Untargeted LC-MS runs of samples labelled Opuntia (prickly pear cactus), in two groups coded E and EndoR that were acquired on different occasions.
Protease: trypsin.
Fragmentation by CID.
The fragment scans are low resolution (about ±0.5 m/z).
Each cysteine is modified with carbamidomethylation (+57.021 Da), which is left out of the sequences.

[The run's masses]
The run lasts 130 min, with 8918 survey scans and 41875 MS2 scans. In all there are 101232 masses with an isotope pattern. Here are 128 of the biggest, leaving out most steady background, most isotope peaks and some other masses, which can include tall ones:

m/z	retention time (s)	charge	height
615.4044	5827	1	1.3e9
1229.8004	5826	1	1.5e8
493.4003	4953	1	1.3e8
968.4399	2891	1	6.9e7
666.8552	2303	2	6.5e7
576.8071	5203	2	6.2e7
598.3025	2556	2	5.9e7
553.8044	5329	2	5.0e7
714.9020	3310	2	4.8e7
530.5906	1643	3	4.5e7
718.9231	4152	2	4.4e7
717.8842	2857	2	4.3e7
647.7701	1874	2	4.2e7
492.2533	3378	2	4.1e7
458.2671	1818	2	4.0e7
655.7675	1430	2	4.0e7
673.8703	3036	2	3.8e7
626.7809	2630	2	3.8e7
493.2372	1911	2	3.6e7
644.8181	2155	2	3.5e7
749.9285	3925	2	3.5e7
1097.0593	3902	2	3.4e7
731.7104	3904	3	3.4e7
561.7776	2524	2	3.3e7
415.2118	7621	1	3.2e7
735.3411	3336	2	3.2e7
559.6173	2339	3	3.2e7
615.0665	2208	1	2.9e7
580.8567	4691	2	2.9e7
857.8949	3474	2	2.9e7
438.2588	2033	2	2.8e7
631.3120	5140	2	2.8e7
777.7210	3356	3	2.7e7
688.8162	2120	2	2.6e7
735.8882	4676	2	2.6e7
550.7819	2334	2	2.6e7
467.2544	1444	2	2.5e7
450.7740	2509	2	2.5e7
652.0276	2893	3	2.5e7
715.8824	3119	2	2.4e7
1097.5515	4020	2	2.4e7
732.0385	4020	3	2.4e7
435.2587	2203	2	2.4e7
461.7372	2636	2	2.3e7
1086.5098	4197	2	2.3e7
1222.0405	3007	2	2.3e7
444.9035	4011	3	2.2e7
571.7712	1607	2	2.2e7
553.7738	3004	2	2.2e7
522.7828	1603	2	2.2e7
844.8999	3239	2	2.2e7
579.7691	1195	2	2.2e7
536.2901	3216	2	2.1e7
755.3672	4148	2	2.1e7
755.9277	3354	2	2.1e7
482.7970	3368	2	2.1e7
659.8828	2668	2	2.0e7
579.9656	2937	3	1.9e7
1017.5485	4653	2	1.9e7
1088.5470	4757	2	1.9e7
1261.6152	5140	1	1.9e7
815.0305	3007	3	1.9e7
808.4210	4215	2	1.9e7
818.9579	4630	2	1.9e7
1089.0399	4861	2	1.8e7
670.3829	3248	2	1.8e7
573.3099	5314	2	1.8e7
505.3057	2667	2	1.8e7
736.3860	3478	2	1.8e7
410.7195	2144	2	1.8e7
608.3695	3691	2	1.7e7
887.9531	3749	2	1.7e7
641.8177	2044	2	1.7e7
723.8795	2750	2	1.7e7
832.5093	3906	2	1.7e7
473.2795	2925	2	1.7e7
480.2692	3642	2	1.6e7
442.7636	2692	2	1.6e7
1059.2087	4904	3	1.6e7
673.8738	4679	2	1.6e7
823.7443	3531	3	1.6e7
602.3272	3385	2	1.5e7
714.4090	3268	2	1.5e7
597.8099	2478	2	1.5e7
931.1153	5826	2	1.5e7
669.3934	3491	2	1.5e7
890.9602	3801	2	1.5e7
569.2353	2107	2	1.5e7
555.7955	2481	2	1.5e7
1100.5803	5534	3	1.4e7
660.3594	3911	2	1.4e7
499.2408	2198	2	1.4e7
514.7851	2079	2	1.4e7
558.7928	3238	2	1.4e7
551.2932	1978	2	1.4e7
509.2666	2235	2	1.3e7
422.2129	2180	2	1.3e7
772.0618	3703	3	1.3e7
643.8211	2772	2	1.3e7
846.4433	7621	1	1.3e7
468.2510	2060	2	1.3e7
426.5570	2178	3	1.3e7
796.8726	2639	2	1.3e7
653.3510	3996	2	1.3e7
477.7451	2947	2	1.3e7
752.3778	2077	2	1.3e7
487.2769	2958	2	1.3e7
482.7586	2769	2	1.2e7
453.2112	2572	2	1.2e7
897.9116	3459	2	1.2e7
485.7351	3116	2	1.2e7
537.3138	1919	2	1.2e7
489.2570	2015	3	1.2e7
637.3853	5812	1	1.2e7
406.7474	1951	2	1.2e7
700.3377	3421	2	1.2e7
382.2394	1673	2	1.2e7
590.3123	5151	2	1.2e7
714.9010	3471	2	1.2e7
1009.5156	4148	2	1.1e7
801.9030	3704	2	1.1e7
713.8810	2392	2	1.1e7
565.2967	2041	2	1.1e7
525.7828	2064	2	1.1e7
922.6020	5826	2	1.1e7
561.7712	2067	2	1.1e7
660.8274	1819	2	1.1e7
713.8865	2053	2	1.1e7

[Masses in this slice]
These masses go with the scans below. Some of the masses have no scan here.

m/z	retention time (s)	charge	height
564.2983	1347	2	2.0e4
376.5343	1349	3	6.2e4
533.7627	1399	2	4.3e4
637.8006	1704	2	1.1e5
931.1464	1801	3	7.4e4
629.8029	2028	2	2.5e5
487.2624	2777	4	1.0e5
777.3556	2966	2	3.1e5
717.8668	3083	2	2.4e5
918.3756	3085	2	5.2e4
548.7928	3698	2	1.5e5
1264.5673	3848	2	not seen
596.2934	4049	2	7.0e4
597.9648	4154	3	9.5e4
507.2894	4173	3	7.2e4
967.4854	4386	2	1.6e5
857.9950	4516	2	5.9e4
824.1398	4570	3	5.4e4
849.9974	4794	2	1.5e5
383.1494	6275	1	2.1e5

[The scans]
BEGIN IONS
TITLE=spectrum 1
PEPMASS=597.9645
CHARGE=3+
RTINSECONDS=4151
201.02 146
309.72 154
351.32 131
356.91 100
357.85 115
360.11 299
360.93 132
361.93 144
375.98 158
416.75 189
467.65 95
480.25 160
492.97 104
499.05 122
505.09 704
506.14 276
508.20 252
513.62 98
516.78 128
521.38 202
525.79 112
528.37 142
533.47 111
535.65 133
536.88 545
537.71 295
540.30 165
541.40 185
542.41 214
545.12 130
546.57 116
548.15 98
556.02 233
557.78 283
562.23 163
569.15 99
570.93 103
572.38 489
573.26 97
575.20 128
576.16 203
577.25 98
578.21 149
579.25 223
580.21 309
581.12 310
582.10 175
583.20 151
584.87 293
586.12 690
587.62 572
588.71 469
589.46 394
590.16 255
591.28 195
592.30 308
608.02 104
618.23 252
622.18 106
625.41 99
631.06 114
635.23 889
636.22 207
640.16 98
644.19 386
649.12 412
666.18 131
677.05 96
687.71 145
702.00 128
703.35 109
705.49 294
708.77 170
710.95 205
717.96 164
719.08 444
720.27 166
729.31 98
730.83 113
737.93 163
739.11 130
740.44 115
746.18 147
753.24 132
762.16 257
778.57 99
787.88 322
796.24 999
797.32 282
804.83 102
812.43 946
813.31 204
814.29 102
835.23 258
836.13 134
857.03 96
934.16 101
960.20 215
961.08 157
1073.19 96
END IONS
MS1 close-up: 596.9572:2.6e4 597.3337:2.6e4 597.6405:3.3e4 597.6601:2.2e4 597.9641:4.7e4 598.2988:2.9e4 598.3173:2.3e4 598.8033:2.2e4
Ion assignments: 201.02 is b2 | 505.09 is y4 | 506.14 is y4 isotope | 587.62 is b11^2 | 592.30 is p-H2O^3 | 618.23 is y5 | 635.23 is b12-H2O^2 | 644.19 is b12^2 | 719.08 is y6 | 720.27 is y6 isotope | 796.24 is y14^2
Suggested sequence: SIIDMDADVITIENSR
P(correct): 90%
Alternatives: none in contention

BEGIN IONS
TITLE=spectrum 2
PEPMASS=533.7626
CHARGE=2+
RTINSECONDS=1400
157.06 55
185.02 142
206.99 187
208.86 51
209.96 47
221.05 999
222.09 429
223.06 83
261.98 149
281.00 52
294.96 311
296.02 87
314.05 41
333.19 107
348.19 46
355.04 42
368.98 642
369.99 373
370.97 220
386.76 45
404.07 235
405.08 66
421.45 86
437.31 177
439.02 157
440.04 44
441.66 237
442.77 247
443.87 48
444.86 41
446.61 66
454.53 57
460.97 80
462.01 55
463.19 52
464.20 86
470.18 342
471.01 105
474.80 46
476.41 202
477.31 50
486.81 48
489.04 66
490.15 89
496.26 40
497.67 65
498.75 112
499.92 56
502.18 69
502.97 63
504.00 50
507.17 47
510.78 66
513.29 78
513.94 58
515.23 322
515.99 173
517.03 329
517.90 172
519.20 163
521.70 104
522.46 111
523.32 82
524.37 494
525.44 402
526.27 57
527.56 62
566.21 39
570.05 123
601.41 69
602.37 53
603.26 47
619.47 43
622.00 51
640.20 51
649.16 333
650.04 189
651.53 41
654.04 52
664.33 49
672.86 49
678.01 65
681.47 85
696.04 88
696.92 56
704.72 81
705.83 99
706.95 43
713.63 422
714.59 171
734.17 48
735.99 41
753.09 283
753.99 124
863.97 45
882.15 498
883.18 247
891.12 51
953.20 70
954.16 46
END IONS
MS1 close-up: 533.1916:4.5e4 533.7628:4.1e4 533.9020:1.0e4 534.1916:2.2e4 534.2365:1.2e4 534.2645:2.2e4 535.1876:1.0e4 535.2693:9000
Ion assignments: 185.02 is b2 | 261.98 is y2 | 314.05 is b3 | 333.19 is y3 | 404.07 is y4 | 405.08 is y4 isotope | 441.66 is y8^2 | 524.37 is p-H2O^2 | 696.04 is y6 | 734.17 is b7 | 753.09 is y7 | 753.99 is y7 isotope | 882.15 is y8 | 883.18 is y8 isotope | 953.20 is y9 | 954.16 is y9 isotope
Suggested sequence: IAEGYEAASR
P(correct): 99%
Alternatives: none in contention

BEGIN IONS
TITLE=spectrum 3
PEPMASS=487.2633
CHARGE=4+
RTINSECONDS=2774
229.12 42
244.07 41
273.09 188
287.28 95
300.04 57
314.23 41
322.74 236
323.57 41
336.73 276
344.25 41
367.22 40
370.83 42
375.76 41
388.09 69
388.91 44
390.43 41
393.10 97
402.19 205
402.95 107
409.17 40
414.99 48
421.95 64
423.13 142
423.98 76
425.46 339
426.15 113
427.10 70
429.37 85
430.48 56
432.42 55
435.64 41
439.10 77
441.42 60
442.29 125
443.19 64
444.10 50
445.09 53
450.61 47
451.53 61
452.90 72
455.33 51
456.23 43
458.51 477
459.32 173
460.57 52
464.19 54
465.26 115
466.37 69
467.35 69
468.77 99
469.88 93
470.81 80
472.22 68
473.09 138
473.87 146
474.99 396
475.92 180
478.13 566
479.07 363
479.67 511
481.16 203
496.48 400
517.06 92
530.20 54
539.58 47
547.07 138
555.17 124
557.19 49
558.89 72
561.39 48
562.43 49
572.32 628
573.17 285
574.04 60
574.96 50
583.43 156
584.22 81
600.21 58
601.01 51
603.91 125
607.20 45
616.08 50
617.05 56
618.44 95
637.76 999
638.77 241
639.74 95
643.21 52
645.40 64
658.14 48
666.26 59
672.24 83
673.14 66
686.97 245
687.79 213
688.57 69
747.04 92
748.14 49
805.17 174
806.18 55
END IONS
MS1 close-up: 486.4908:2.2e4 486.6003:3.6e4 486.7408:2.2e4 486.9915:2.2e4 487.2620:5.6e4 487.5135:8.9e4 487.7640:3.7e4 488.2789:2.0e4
Ion assignments: nothing assigned
Suggested sequence: not identified

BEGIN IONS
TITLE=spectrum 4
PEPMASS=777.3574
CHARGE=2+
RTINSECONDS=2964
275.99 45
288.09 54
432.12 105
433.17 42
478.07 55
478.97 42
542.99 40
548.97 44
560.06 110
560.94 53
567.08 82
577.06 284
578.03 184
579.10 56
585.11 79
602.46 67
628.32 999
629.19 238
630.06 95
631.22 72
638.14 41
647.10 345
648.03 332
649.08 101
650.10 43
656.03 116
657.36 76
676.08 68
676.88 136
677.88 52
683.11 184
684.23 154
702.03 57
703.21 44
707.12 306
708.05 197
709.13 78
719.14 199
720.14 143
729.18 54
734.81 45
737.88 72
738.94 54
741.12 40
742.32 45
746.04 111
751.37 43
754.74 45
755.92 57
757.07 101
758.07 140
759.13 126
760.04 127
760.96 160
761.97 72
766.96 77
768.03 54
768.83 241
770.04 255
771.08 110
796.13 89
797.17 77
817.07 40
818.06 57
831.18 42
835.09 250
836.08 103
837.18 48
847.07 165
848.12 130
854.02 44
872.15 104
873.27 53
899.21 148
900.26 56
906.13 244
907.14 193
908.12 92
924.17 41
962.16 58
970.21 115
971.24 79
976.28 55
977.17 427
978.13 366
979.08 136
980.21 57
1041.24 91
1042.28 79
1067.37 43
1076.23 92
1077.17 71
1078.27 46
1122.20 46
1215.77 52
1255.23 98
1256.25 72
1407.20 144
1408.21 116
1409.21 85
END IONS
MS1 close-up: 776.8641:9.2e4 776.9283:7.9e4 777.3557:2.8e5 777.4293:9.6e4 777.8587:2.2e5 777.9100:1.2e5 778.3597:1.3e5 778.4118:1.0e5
Ion assignments: 432.12 is y3 | 433.17 is y3 isotope | 478.07 is b4 | 548.97 is a5 | 560.06 is b5-NH3 | 560.94 is b5-NH3 isotope | 577.06 is b5 | 676.08 is y11^2 | 702.03 is b7-NH3 | 707.12 is y5 | 719.14 is b7 | 817.07 is y6-H2O | 818.06 is y6-NH3 | 835.09 is y6 | 836.08 is y6 isotope | 847.07 is b8 | 906.13 is y7 | 962.16 is b9 | 977.17 is y8 | 1076.23 is y9 | 1077.17 is y9 isotope | 1122.20 is b10
Suggested sequence: SDFQVAAQN[+0.9840]CWVK
P(correct): 90%
Alternatives: SDFQVAAQ[+0.9840]NCWVK - 5%

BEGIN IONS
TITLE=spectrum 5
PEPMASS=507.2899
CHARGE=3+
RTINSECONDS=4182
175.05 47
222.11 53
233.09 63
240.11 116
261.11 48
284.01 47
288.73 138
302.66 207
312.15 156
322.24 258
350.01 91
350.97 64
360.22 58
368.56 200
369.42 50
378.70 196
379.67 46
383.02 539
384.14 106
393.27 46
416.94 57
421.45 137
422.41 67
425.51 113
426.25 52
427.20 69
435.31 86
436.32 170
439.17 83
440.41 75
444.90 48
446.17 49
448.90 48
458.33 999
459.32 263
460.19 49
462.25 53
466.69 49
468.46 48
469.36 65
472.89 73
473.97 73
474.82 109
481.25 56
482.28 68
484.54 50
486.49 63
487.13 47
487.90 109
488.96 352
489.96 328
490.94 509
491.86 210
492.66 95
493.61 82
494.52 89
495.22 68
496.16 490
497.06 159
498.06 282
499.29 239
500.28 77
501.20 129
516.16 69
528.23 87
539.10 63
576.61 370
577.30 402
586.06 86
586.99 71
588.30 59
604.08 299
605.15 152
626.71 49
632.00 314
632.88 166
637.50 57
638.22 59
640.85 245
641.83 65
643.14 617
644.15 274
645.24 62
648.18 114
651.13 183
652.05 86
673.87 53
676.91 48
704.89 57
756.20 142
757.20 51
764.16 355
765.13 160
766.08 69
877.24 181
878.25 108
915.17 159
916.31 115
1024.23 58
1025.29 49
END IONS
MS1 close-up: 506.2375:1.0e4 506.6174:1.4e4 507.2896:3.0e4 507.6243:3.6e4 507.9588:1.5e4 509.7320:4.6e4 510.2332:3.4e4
Ion assignments: 175.05 is y1 | 240.11 is b2 | 312.15 is y2 | 322.24 is y5^2 | 350.01 is b3-H2O | 378.70 is y6^2 | 383.02 is y3 | 384.14 is y3 isotope | 435.31 is y7^2 | 439.17 is b7^2 | 496.16 is y4 | 497.06 is y4 isotope | 501.20 is p-H2O^3 | 528.23 is y8^2 | 577.30 is y9^2 | 640.85 is y10^2 | 643.14 is y5 | 644.15 is y5 isotope | 651.13 is b5 | 652.05 is b5 isotope | 704.89 is y11^2 | 756.20 is y6 | 757.20 is y6 isotope | 764.16 is b6 | 765.13 is b6 isotope | 877.24 is b7 | 878.25 is b7 isotope
Suggested sequence: [-17.0265]-QKQPWLIFLAHR
P(correct): 99%
Alternatives: none in contention

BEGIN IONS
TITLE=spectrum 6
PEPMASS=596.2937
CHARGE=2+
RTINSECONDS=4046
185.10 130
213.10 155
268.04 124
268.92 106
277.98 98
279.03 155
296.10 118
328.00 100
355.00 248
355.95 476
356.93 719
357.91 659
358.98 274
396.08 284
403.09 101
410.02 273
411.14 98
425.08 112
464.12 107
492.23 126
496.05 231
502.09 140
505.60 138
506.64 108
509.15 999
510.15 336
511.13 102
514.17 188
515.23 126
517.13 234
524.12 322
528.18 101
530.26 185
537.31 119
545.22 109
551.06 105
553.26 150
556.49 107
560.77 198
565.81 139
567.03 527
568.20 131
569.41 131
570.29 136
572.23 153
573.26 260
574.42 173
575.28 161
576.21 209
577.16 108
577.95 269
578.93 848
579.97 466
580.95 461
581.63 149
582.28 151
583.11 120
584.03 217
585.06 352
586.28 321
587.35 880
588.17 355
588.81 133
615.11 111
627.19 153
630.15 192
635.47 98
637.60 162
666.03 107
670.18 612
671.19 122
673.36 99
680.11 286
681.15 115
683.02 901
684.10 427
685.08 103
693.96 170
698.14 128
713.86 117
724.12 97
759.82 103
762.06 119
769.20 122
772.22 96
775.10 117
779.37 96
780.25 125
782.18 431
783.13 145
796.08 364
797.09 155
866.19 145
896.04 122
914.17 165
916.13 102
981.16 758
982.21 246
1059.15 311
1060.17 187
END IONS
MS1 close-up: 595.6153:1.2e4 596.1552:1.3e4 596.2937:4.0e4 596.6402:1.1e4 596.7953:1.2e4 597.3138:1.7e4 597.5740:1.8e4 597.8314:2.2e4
Ion assignments: 268.04 is b3 | 277.98 is y2-H2O | 296.10 is y2 | 396.08 is b4 | 410.02 is y3 | 411.14 is y3 isotope | 509.15 is b5 | 510.15 is b5 isotope | 587.35 is p-H2O^2 | 683.02 is y5 | 684.10 is y5 isotope | 782.18 is b7 | 783.13 is b7 isotope | 796.08 is y6 | 797.09 is y6 isotope | 1059.15 is b9 | 1060.17 is b9 isotope
Suggested sequence: GPLQISWNYN
P(correct): 75%
Alternatives: GPIQLSWNYN - 5%; GPIQISWNYN - 5%; GPLQLSWNYN - 5%

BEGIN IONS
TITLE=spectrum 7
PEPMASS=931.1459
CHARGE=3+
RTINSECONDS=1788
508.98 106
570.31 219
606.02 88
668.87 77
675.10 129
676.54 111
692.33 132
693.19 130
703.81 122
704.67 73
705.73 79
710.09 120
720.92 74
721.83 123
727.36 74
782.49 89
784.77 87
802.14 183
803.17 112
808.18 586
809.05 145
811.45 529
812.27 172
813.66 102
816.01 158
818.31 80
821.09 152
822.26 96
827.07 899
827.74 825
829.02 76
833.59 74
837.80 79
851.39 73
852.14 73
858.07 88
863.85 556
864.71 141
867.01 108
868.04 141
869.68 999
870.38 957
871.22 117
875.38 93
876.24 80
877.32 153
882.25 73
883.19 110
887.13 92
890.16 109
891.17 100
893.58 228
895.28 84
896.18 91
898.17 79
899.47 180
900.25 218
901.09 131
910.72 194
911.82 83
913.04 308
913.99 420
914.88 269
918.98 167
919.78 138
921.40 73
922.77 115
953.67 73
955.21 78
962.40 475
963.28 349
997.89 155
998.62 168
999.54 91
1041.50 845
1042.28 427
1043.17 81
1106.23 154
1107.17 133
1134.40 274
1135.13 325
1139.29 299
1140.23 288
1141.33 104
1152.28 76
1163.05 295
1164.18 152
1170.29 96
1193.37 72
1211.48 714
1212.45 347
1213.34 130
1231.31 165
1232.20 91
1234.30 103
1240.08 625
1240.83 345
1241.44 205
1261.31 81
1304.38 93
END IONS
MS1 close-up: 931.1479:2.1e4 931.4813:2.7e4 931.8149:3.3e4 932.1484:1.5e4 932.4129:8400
Ion assignments: 675.10 is y6 | 710.09 is b8 | 727.36 is y15^2 | 808.18 is y26^3 | 811.45 is y17^2 | 827.07 is b19^2 or y27^3 | 868.04 is b10 | 869.68 is y28^3 | 875.38 is y18^2 or b20^2 | 882.25 is y8-H2O | 900.25 is y8 | 901.09 is y8 isotope | 910.72 is b21^2 | 918.98 is y19^2 | 955.21 is b11 | 962.40 is y20^2 | 997.89 is y21^2 | 1041.50 is y22^2 | 1134.40 is y24^2 | 1139.29 is y11 | 1152.28 is b13-H2O | 1163.05 is y25^2 | 1170.29 is b13 | 1193.37 is y12-NH3 | 1211.48 is y26^2 | 1240.08 is y27^2
Suggested sequence: LAQGPGGESASSQPATAAAPAAPKPTQTTK
P(correct): 99%
Alternatives: none in contention

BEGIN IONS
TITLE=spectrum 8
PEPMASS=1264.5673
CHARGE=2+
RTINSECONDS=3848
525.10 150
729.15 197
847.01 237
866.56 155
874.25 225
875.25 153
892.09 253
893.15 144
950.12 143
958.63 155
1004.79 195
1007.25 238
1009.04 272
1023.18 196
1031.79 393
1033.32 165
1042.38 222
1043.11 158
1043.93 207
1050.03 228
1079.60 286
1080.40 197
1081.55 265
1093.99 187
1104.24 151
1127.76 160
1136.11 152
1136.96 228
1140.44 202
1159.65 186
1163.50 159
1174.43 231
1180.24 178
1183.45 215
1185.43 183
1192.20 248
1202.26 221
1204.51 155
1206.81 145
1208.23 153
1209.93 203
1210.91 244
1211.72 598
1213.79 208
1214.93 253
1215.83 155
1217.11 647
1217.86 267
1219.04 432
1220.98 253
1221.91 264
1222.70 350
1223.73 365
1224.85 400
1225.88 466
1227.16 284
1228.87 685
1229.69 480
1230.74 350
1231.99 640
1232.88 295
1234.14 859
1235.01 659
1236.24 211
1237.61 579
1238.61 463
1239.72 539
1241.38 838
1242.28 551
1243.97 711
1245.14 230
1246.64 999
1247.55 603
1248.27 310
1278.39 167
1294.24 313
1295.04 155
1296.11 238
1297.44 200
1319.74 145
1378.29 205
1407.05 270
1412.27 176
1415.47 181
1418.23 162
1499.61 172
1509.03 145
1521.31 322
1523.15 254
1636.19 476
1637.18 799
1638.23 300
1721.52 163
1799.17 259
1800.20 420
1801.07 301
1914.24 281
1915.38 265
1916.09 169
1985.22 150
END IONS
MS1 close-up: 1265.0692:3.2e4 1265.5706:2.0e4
Ion assignments: 729.15 is b8 | 1007.25 is y8 | 1079.60 is y18^2 | 1136.11 is y19^2
Suggested sequence: SGLLTAADYNNLCQCEN[+0.9840]LDDIK
P(correct): 20%
Alternatives: SGLLTAADYN[+0.9840]NLCQCENLDDIK - 20%; other - 60%

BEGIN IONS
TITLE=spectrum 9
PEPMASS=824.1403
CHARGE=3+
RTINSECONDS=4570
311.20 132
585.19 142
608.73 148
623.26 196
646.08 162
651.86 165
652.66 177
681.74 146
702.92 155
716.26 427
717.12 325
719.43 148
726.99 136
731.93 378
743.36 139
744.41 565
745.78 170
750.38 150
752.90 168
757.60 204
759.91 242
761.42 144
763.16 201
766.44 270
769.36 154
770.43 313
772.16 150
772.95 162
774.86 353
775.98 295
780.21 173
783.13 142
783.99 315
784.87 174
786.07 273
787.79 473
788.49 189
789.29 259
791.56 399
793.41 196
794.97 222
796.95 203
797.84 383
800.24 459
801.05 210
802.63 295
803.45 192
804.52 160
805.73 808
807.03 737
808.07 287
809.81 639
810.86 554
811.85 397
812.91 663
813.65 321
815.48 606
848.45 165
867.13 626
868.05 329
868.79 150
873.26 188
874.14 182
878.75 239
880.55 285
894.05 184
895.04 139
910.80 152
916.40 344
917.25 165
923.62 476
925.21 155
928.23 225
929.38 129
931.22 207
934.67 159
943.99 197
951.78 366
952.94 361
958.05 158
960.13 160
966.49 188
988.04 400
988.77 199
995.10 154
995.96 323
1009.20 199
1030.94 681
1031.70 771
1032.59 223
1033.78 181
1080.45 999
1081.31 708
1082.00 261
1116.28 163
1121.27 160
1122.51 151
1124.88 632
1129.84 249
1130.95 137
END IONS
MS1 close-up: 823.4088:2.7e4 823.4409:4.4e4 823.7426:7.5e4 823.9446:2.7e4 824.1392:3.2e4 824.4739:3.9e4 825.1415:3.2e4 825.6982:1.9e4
Ion assignments: 311.20 is b3 | 585.19 is y5 | 702.92 is y12^2 | 772.16 is b16^2 | 774.86 is y14^2 | 800.24 is y7 | 801.05 is y7 isotope | 916.40 is y17^2 | 995.96 is y19^2 | 1030.94 is y20^2 | 1080.45 is y21^2
Suggested sequence: NPVVASAALVSGIHLLQTNPEIVK
P(correct): 99%
Alternatives: none in contention

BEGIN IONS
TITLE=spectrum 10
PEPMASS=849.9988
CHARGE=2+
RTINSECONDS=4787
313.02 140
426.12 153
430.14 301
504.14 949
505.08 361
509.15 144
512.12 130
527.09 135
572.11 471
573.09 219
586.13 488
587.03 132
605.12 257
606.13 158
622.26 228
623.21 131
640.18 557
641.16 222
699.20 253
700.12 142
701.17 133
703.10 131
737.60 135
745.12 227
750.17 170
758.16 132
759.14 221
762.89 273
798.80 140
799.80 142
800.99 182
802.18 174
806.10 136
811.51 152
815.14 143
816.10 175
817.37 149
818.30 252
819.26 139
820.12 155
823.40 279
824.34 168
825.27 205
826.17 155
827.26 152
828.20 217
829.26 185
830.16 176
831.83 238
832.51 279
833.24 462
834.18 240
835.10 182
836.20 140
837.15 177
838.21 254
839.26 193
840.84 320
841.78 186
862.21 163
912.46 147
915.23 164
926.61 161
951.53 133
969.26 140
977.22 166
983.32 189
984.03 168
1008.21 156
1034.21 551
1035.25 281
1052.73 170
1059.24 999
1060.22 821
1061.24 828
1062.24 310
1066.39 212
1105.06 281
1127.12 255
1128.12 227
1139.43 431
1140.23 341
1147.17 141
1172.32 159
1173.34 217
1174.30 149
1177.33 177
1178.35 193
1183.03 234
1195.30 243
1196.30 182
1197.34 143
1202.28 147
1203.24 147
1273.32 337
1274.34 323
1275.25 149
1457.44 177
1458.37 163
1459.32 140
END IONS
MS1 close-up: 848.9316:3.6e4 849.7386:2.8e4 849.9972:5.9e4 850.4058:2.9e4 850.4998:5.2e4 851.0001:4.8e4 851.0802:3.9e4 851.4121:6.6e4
Ion assignments: 313.02 is b3 | 426.12 is b4 | 504.14 is y4 | 505.08 is y4 isotope | 509.15 is b5-H2O | 527.09 is b5 | 605.12 is y5 | 622.26 is b6-H2O | 640.18 is b6 | 641.16 is b6 isotope | 840.84 is p-H2O^2 | 1059.24 is y9 | 1060.22 is y9 isotope
Suggested sequence: IQAITLPMILTPPYK
P(correct): 99%
Alternatives: none in contention

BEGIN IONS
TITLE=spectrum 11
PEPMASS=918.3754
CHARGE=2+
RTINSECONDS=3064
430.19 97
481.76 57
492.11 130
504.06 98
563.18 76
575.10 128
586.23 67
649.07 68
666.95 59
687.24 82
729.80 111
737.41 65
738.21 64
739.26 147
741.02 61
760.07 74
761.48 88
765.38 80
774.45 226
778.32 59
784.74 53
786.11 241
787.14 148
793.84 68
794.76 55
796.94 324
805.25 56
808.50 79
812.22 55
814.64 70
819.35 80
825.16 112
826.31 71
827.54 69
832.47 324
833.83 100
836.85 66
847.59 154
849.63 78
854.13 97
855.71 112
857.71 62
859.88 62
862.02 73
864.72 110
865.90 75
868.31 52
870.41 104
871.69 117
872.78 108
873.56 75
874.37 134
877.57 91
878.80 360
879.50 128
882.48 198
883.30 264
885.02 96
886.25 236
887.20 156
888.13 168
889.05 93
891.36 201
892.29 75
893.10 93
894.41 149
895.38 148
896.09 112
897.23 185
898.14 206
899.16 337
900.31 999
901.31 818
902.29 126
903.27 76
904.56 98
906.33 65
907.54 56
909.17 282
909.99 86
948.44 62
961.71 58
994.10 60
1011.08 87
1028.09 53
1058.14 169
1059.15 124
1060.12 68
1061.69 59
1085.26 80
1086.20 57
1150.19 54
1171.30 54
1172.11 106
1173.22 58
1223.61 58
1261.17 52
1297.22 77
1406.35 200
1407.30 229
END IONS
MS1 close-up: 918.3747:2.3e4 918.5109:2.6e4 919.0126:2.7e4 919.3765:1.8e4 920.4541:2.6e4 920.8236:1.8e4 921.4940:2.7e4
Ion assignments: 504.06 is y4 | 575.10 is y5 | 586.23 is y9^2 | 778.32 is b7 | 796.94 is y12^2 | 832.47 is y13^2
Suggested sequence: ATACNM[+15.9949]LCCYADELK
P(correct): 90%
Alternatives: none in contention

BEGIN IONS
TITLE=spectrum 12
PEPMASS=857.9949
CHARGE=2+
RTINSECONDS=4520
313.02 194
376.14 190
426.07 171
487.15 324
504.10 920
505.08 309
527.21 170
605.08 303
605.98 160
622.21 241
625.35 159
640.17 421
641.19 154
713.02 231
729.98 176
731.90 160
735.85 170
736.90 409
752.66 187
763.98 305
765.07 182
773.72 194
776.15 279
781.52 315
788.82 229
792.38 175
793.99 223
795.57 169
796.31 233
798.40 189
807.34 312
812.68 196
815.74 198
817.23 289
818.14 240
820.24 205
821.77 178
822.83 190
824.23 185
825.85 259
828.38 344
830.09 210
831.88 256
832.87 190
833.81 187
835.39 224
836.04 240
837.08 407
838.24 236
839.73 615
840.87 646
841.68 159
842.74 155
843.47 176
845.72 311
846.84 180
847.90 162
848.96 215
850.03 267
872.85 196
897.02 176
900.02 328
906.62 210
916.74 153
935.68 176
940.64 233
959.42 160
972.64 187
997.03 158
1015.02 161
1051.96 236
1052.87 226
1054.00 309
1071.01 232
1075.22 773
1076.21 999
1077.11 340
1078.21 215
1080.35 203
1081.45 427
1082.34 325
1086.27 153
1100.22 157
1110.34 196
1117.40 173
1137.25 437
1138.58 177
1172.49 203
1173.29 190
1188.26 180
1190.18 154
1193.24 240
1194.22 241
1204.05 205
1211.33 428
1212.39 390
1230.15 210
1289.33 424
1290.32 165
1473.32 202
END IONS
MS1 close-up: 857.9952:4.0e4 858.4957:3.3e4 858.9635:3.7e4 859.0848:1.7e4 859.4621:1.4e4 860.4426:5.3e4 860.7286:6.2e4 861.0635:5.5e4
Compared with scan 10, the neutral mass is about 15.99 Da heavier. Recurring here: that scan's b3, b4, b5, b6, y4 and y5. Shifted by that mass: scan 10's y9 to 1075.22.
Ion assignments: 313.02 is b3 | 426.07 is b4 | 504.10 is y4 | 505.08 is y4 isotope | 527.21 is b5 | 605.08 is y5 | 605.98 is y5 isotope | 622.21 is b6-H2O | 640.17 is b6 | 641.19 is b6 isotope | 848.96 is p-H2O^2 | 1075.22 is y9 | 1110.34 is b10 | 1188.26 is y10 | 1211.33 is b11 | 1212.39 is b11 isotope | 1289.33 is y11 | 1290.32 is y11 isotope
Suggested sequence: IQAITLPM[+15.9949]ILTPPYK
P(correct): 99%
Alternatives: none in contention

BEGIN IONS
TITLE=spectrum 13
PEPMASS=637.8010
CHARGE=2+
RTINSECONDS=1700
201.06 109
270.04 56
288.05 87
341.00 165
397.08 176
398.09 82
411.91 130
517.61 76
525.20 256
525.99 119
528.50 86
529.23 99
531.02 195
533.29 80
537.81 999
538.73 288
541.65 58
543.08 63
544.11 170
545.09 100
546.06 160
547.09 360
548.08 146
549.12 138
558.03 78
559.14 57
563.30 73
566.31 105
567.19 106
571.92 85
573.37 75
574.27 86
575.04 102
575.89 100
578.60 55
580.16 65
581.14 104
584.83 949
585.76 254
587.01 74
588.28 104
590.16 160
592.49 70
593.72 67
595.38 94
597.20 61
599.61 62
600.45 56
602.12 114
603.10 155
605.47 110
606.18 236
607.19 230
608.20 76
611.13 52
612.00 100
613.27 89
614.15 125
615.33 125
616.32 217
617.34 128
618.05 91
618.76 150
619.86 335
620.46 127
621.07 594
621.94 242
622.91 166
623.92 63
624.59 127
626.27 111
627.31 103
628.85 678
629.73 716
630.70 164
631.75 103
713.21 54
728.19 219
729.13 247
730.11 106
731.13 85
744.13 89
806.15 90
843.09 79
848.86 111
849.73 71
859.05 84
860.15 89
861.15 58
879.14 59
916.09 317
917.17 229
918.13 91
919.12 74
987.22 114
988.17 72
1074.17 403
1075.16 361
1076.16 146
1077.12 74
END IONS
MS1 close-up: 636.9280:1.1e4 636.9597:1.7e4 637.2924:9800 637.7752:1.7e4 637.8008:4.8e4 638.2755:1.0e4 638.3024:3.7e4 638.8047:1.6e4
Ion assignments: 201.06 is b2 | 270.04 is b3-H2O | 288.05 is b3 | 341.00 is b4-H2O | 397.08 is y3 | 531.02 is b6 | 537.81 is y10^2 | 544.11 is y4 | 614.15 is b7-H2O | 628.85 is p-H2O^2 | 629.73 is p-NH3^2 | 713.21 is b8-H2O | 744.13 is y6 | 859.05 is y7 | 860.15 is b9-H2O | 861.15 is b9-H2O isotope | 916.09 is y8 | 917.17 is y8 isotope | 987.22 is y9 | 988.17 is y9 isotope | 1074.17 is y10
Suggested sequence: SISAGDTVM[+15.9949]YSK
P(correct): 99%
Alternatives: none in contention

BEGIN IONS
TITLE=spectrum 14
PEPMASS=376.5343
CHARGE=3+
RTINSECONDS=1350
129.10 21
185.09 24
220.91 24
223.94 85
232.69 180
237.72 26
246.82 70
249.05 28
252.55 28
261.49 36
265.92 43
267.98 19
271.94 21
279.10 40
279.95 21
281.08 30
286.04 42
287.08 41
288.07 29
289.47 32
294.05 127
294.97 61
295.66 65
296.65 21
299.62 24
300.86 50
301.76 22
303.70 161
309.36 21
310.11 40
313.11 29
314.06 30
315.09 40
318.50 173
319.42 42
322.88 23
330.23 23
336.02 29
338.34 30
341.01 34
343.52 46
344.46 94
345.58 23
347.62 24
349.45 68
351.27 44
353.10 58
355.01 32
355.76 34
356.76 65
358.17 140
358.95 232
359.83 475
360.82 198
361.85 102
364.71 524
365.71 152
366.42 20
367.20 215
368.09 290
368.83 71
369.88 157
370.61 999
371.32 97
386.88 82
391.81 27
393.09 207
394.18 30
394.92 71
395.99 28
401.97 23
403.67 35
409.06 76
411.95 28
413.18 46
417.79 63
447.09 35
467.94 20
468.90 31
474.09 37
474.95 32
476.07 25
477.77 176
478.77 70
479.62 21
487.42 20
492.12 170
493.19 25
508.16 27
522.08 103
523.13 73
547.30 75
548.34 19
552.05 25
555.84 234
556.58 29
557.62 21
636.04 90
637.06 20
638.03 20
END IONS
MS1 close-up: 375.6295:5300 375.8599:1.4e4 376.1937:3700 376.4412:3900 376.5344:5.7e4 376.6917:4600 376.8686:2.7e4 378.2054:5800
Ion assignments: 294.05 is y2 | 303.70 is b5^2 | 318.50 is y5^2 | 368.09 is b6^2 | 370.61 is p-H2O^3 | 393.09 is y3 | 394.18 is y3 isotope | 492.12 is b4 | 493.19 is b4 isotope | 522.08 is y4 | 636.04 is y5 | 637.06 is y5 isotope
Suggested sequence: QHLINEVM[+15.9949]K
P(correct): 95%
Alternatives: none in contention

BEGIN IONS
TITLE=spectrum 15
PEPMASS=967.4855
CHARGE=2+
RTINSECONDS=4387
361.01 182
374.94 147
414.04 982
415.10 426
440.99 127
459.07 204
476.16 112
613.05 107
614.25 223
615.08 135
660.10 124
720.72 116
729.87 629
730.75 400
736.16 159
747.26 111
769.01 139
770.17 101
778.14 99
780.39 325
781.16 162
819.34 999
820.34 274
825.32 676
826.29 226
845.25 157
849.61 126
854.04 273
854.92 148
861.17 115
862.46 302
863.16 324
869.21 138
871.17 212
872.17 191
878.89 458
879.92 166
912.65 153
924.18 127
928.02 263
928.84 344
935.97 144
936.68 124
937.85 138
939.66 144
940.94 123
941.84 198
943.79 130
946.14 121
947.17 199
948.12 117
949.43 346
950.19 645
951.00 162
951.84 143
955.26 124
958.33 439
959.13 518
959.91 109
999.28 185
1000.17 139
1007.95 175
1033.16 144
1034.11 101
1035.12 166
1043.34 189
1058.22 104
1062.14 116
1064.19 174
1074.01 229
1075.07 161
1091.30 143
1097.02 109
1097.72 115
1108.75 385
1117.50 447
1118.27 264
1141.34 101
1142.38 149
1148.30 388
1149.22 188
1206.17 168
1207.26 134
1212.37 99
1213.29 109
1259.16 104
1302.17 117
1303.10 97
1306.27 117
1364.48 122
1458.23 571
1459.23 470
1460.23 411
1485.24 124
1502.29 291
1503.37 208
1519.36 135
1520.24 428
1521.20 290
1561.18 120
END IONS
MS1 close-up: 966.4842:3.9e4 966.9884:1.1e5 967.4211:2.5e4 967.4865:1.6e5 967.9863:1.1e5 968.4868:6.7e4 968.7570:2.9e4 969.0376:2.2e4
Ion assignments: 361.01 is y2 | 374.94 is b3 | 660.10 is y4 | 729.87 is y12^2 | 769.01 is b7-NH3 | 780.39 is y13^2 | 861.17 is y6 | 958.33 is p-H2O^2 | 959.13 is p-NH3^2 | 1033.16 is y8 | 1034.11 is y8 isotope | 1148.30 is y9 | 1149.22 is y9 isotope | 1458.23 is y12 | 1459.23 is y12 isotope
Suggested sequence: QVFTPNVDATNSWLWR
P(correct): 90%
Alternatives: none in contention

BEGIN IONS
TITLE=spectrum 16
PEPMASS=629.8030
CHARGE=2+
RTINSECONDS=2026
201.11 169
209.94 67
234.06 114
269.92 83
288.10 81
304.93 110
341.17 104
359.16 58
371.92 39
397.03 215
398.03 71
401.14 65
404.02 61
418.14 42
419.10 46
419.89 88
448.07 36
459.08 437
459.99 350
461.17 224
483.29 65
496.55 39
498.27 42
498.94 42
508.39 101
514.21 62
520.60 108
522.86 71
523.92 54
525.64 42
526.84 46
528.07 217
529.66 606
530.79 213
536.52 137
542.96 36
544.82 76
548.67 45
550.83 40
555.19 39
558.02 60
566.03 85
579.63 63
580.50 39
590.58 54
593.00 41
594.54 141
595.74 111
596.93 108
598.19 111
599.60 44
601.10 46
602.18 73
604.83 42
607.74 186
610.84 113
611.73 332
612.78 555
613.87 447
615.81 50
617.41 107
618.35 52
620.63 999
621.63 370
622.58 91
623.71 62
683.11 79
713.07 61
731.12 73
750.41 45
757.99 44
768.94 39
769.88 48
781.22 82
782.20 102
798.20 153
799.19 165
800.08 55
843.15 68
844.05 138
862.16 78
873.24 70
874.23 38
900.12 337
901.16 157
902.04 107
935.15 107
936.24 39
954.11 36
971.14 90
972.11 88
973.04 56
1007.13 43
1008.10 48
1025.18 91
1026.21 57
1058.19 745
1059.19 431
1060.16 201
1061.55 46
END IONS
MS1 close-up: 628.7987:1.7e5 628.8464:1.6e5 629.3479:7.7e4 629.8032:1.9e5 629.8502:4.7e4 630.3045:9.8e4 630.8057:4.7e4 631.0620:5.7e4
Relative to scan 13, the neutral mass is about 16.00 Da lighter. The peaks in common include scan 13's b2, b3 and y3. Moved by the same mass: that scan's y4 to 528.07, y7 to 843.15, y8 to 900.12, y9 to 971.14, y10 to 1058.19.
Ion assignments: 201.11 is b2 | 234.06 is y2 | 269.92 is b3-H2O | 288.10 is b3 | 341.17 is b4-H2O | 359.16 is b4 | 397.03 is y3 | 528.07 is y4 | 529.66 is y10^2 | 620.63 is p-H2O^2 | 731.12 is b8 | 843.15 is y7 | 862.16 is b9 | 900.12 is y8 | 901.16 is y8 isotope | 971.14 is y9 | 1025.18 is b10 | 1026.21 is b10 isotope | 1058.19 is y10 | 1059.19 is y10 isotope
Suggested sequence: SISAGDTVMYSK
P(correct): 99%
Alternatives: none in contention

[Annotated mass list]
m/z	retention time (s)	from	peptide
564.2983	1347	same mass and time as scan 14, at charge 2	QHLINEVM[+15.9949]K
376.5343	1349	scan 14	QHLINEVM[+15.9949]K
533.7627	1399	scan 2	IAEGYEAASR
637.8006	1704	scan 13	SISAGDTVM[+15.9949]YSK
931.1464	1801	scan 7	LAQGPGGESASSQPATAAAPAAPKPTQTTK
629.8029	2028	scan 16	SISAGDTVMYSK
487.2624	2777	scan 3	no label
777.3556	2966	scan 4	SDFQVAAQN[+0.9840]CWVK (site uncertain)
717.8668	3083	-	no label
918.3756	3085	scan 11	ATACNM[+15.9949]LCCYADELK
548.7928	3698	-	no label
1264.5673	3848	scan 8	SGLLTAADYNNLCQCEN[+0.9840]LDDIK (only a guess)
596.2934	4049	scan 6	GPLQISWNYN (I or L uncertain)
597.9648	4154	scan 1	SIIDMDADVITIENSR
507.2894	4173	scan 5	[-17.0265]-QKQPWLIFLAHR
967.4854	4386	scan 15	QVFTPNVDATNSWLWR
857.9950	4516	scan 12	IQAITLPM[+15.9949]ILTPPYK
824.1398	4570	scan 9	NPVVASAALVSGIHLLQTNPEIVK
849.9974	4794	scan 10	IQAITLPMILTPPYK
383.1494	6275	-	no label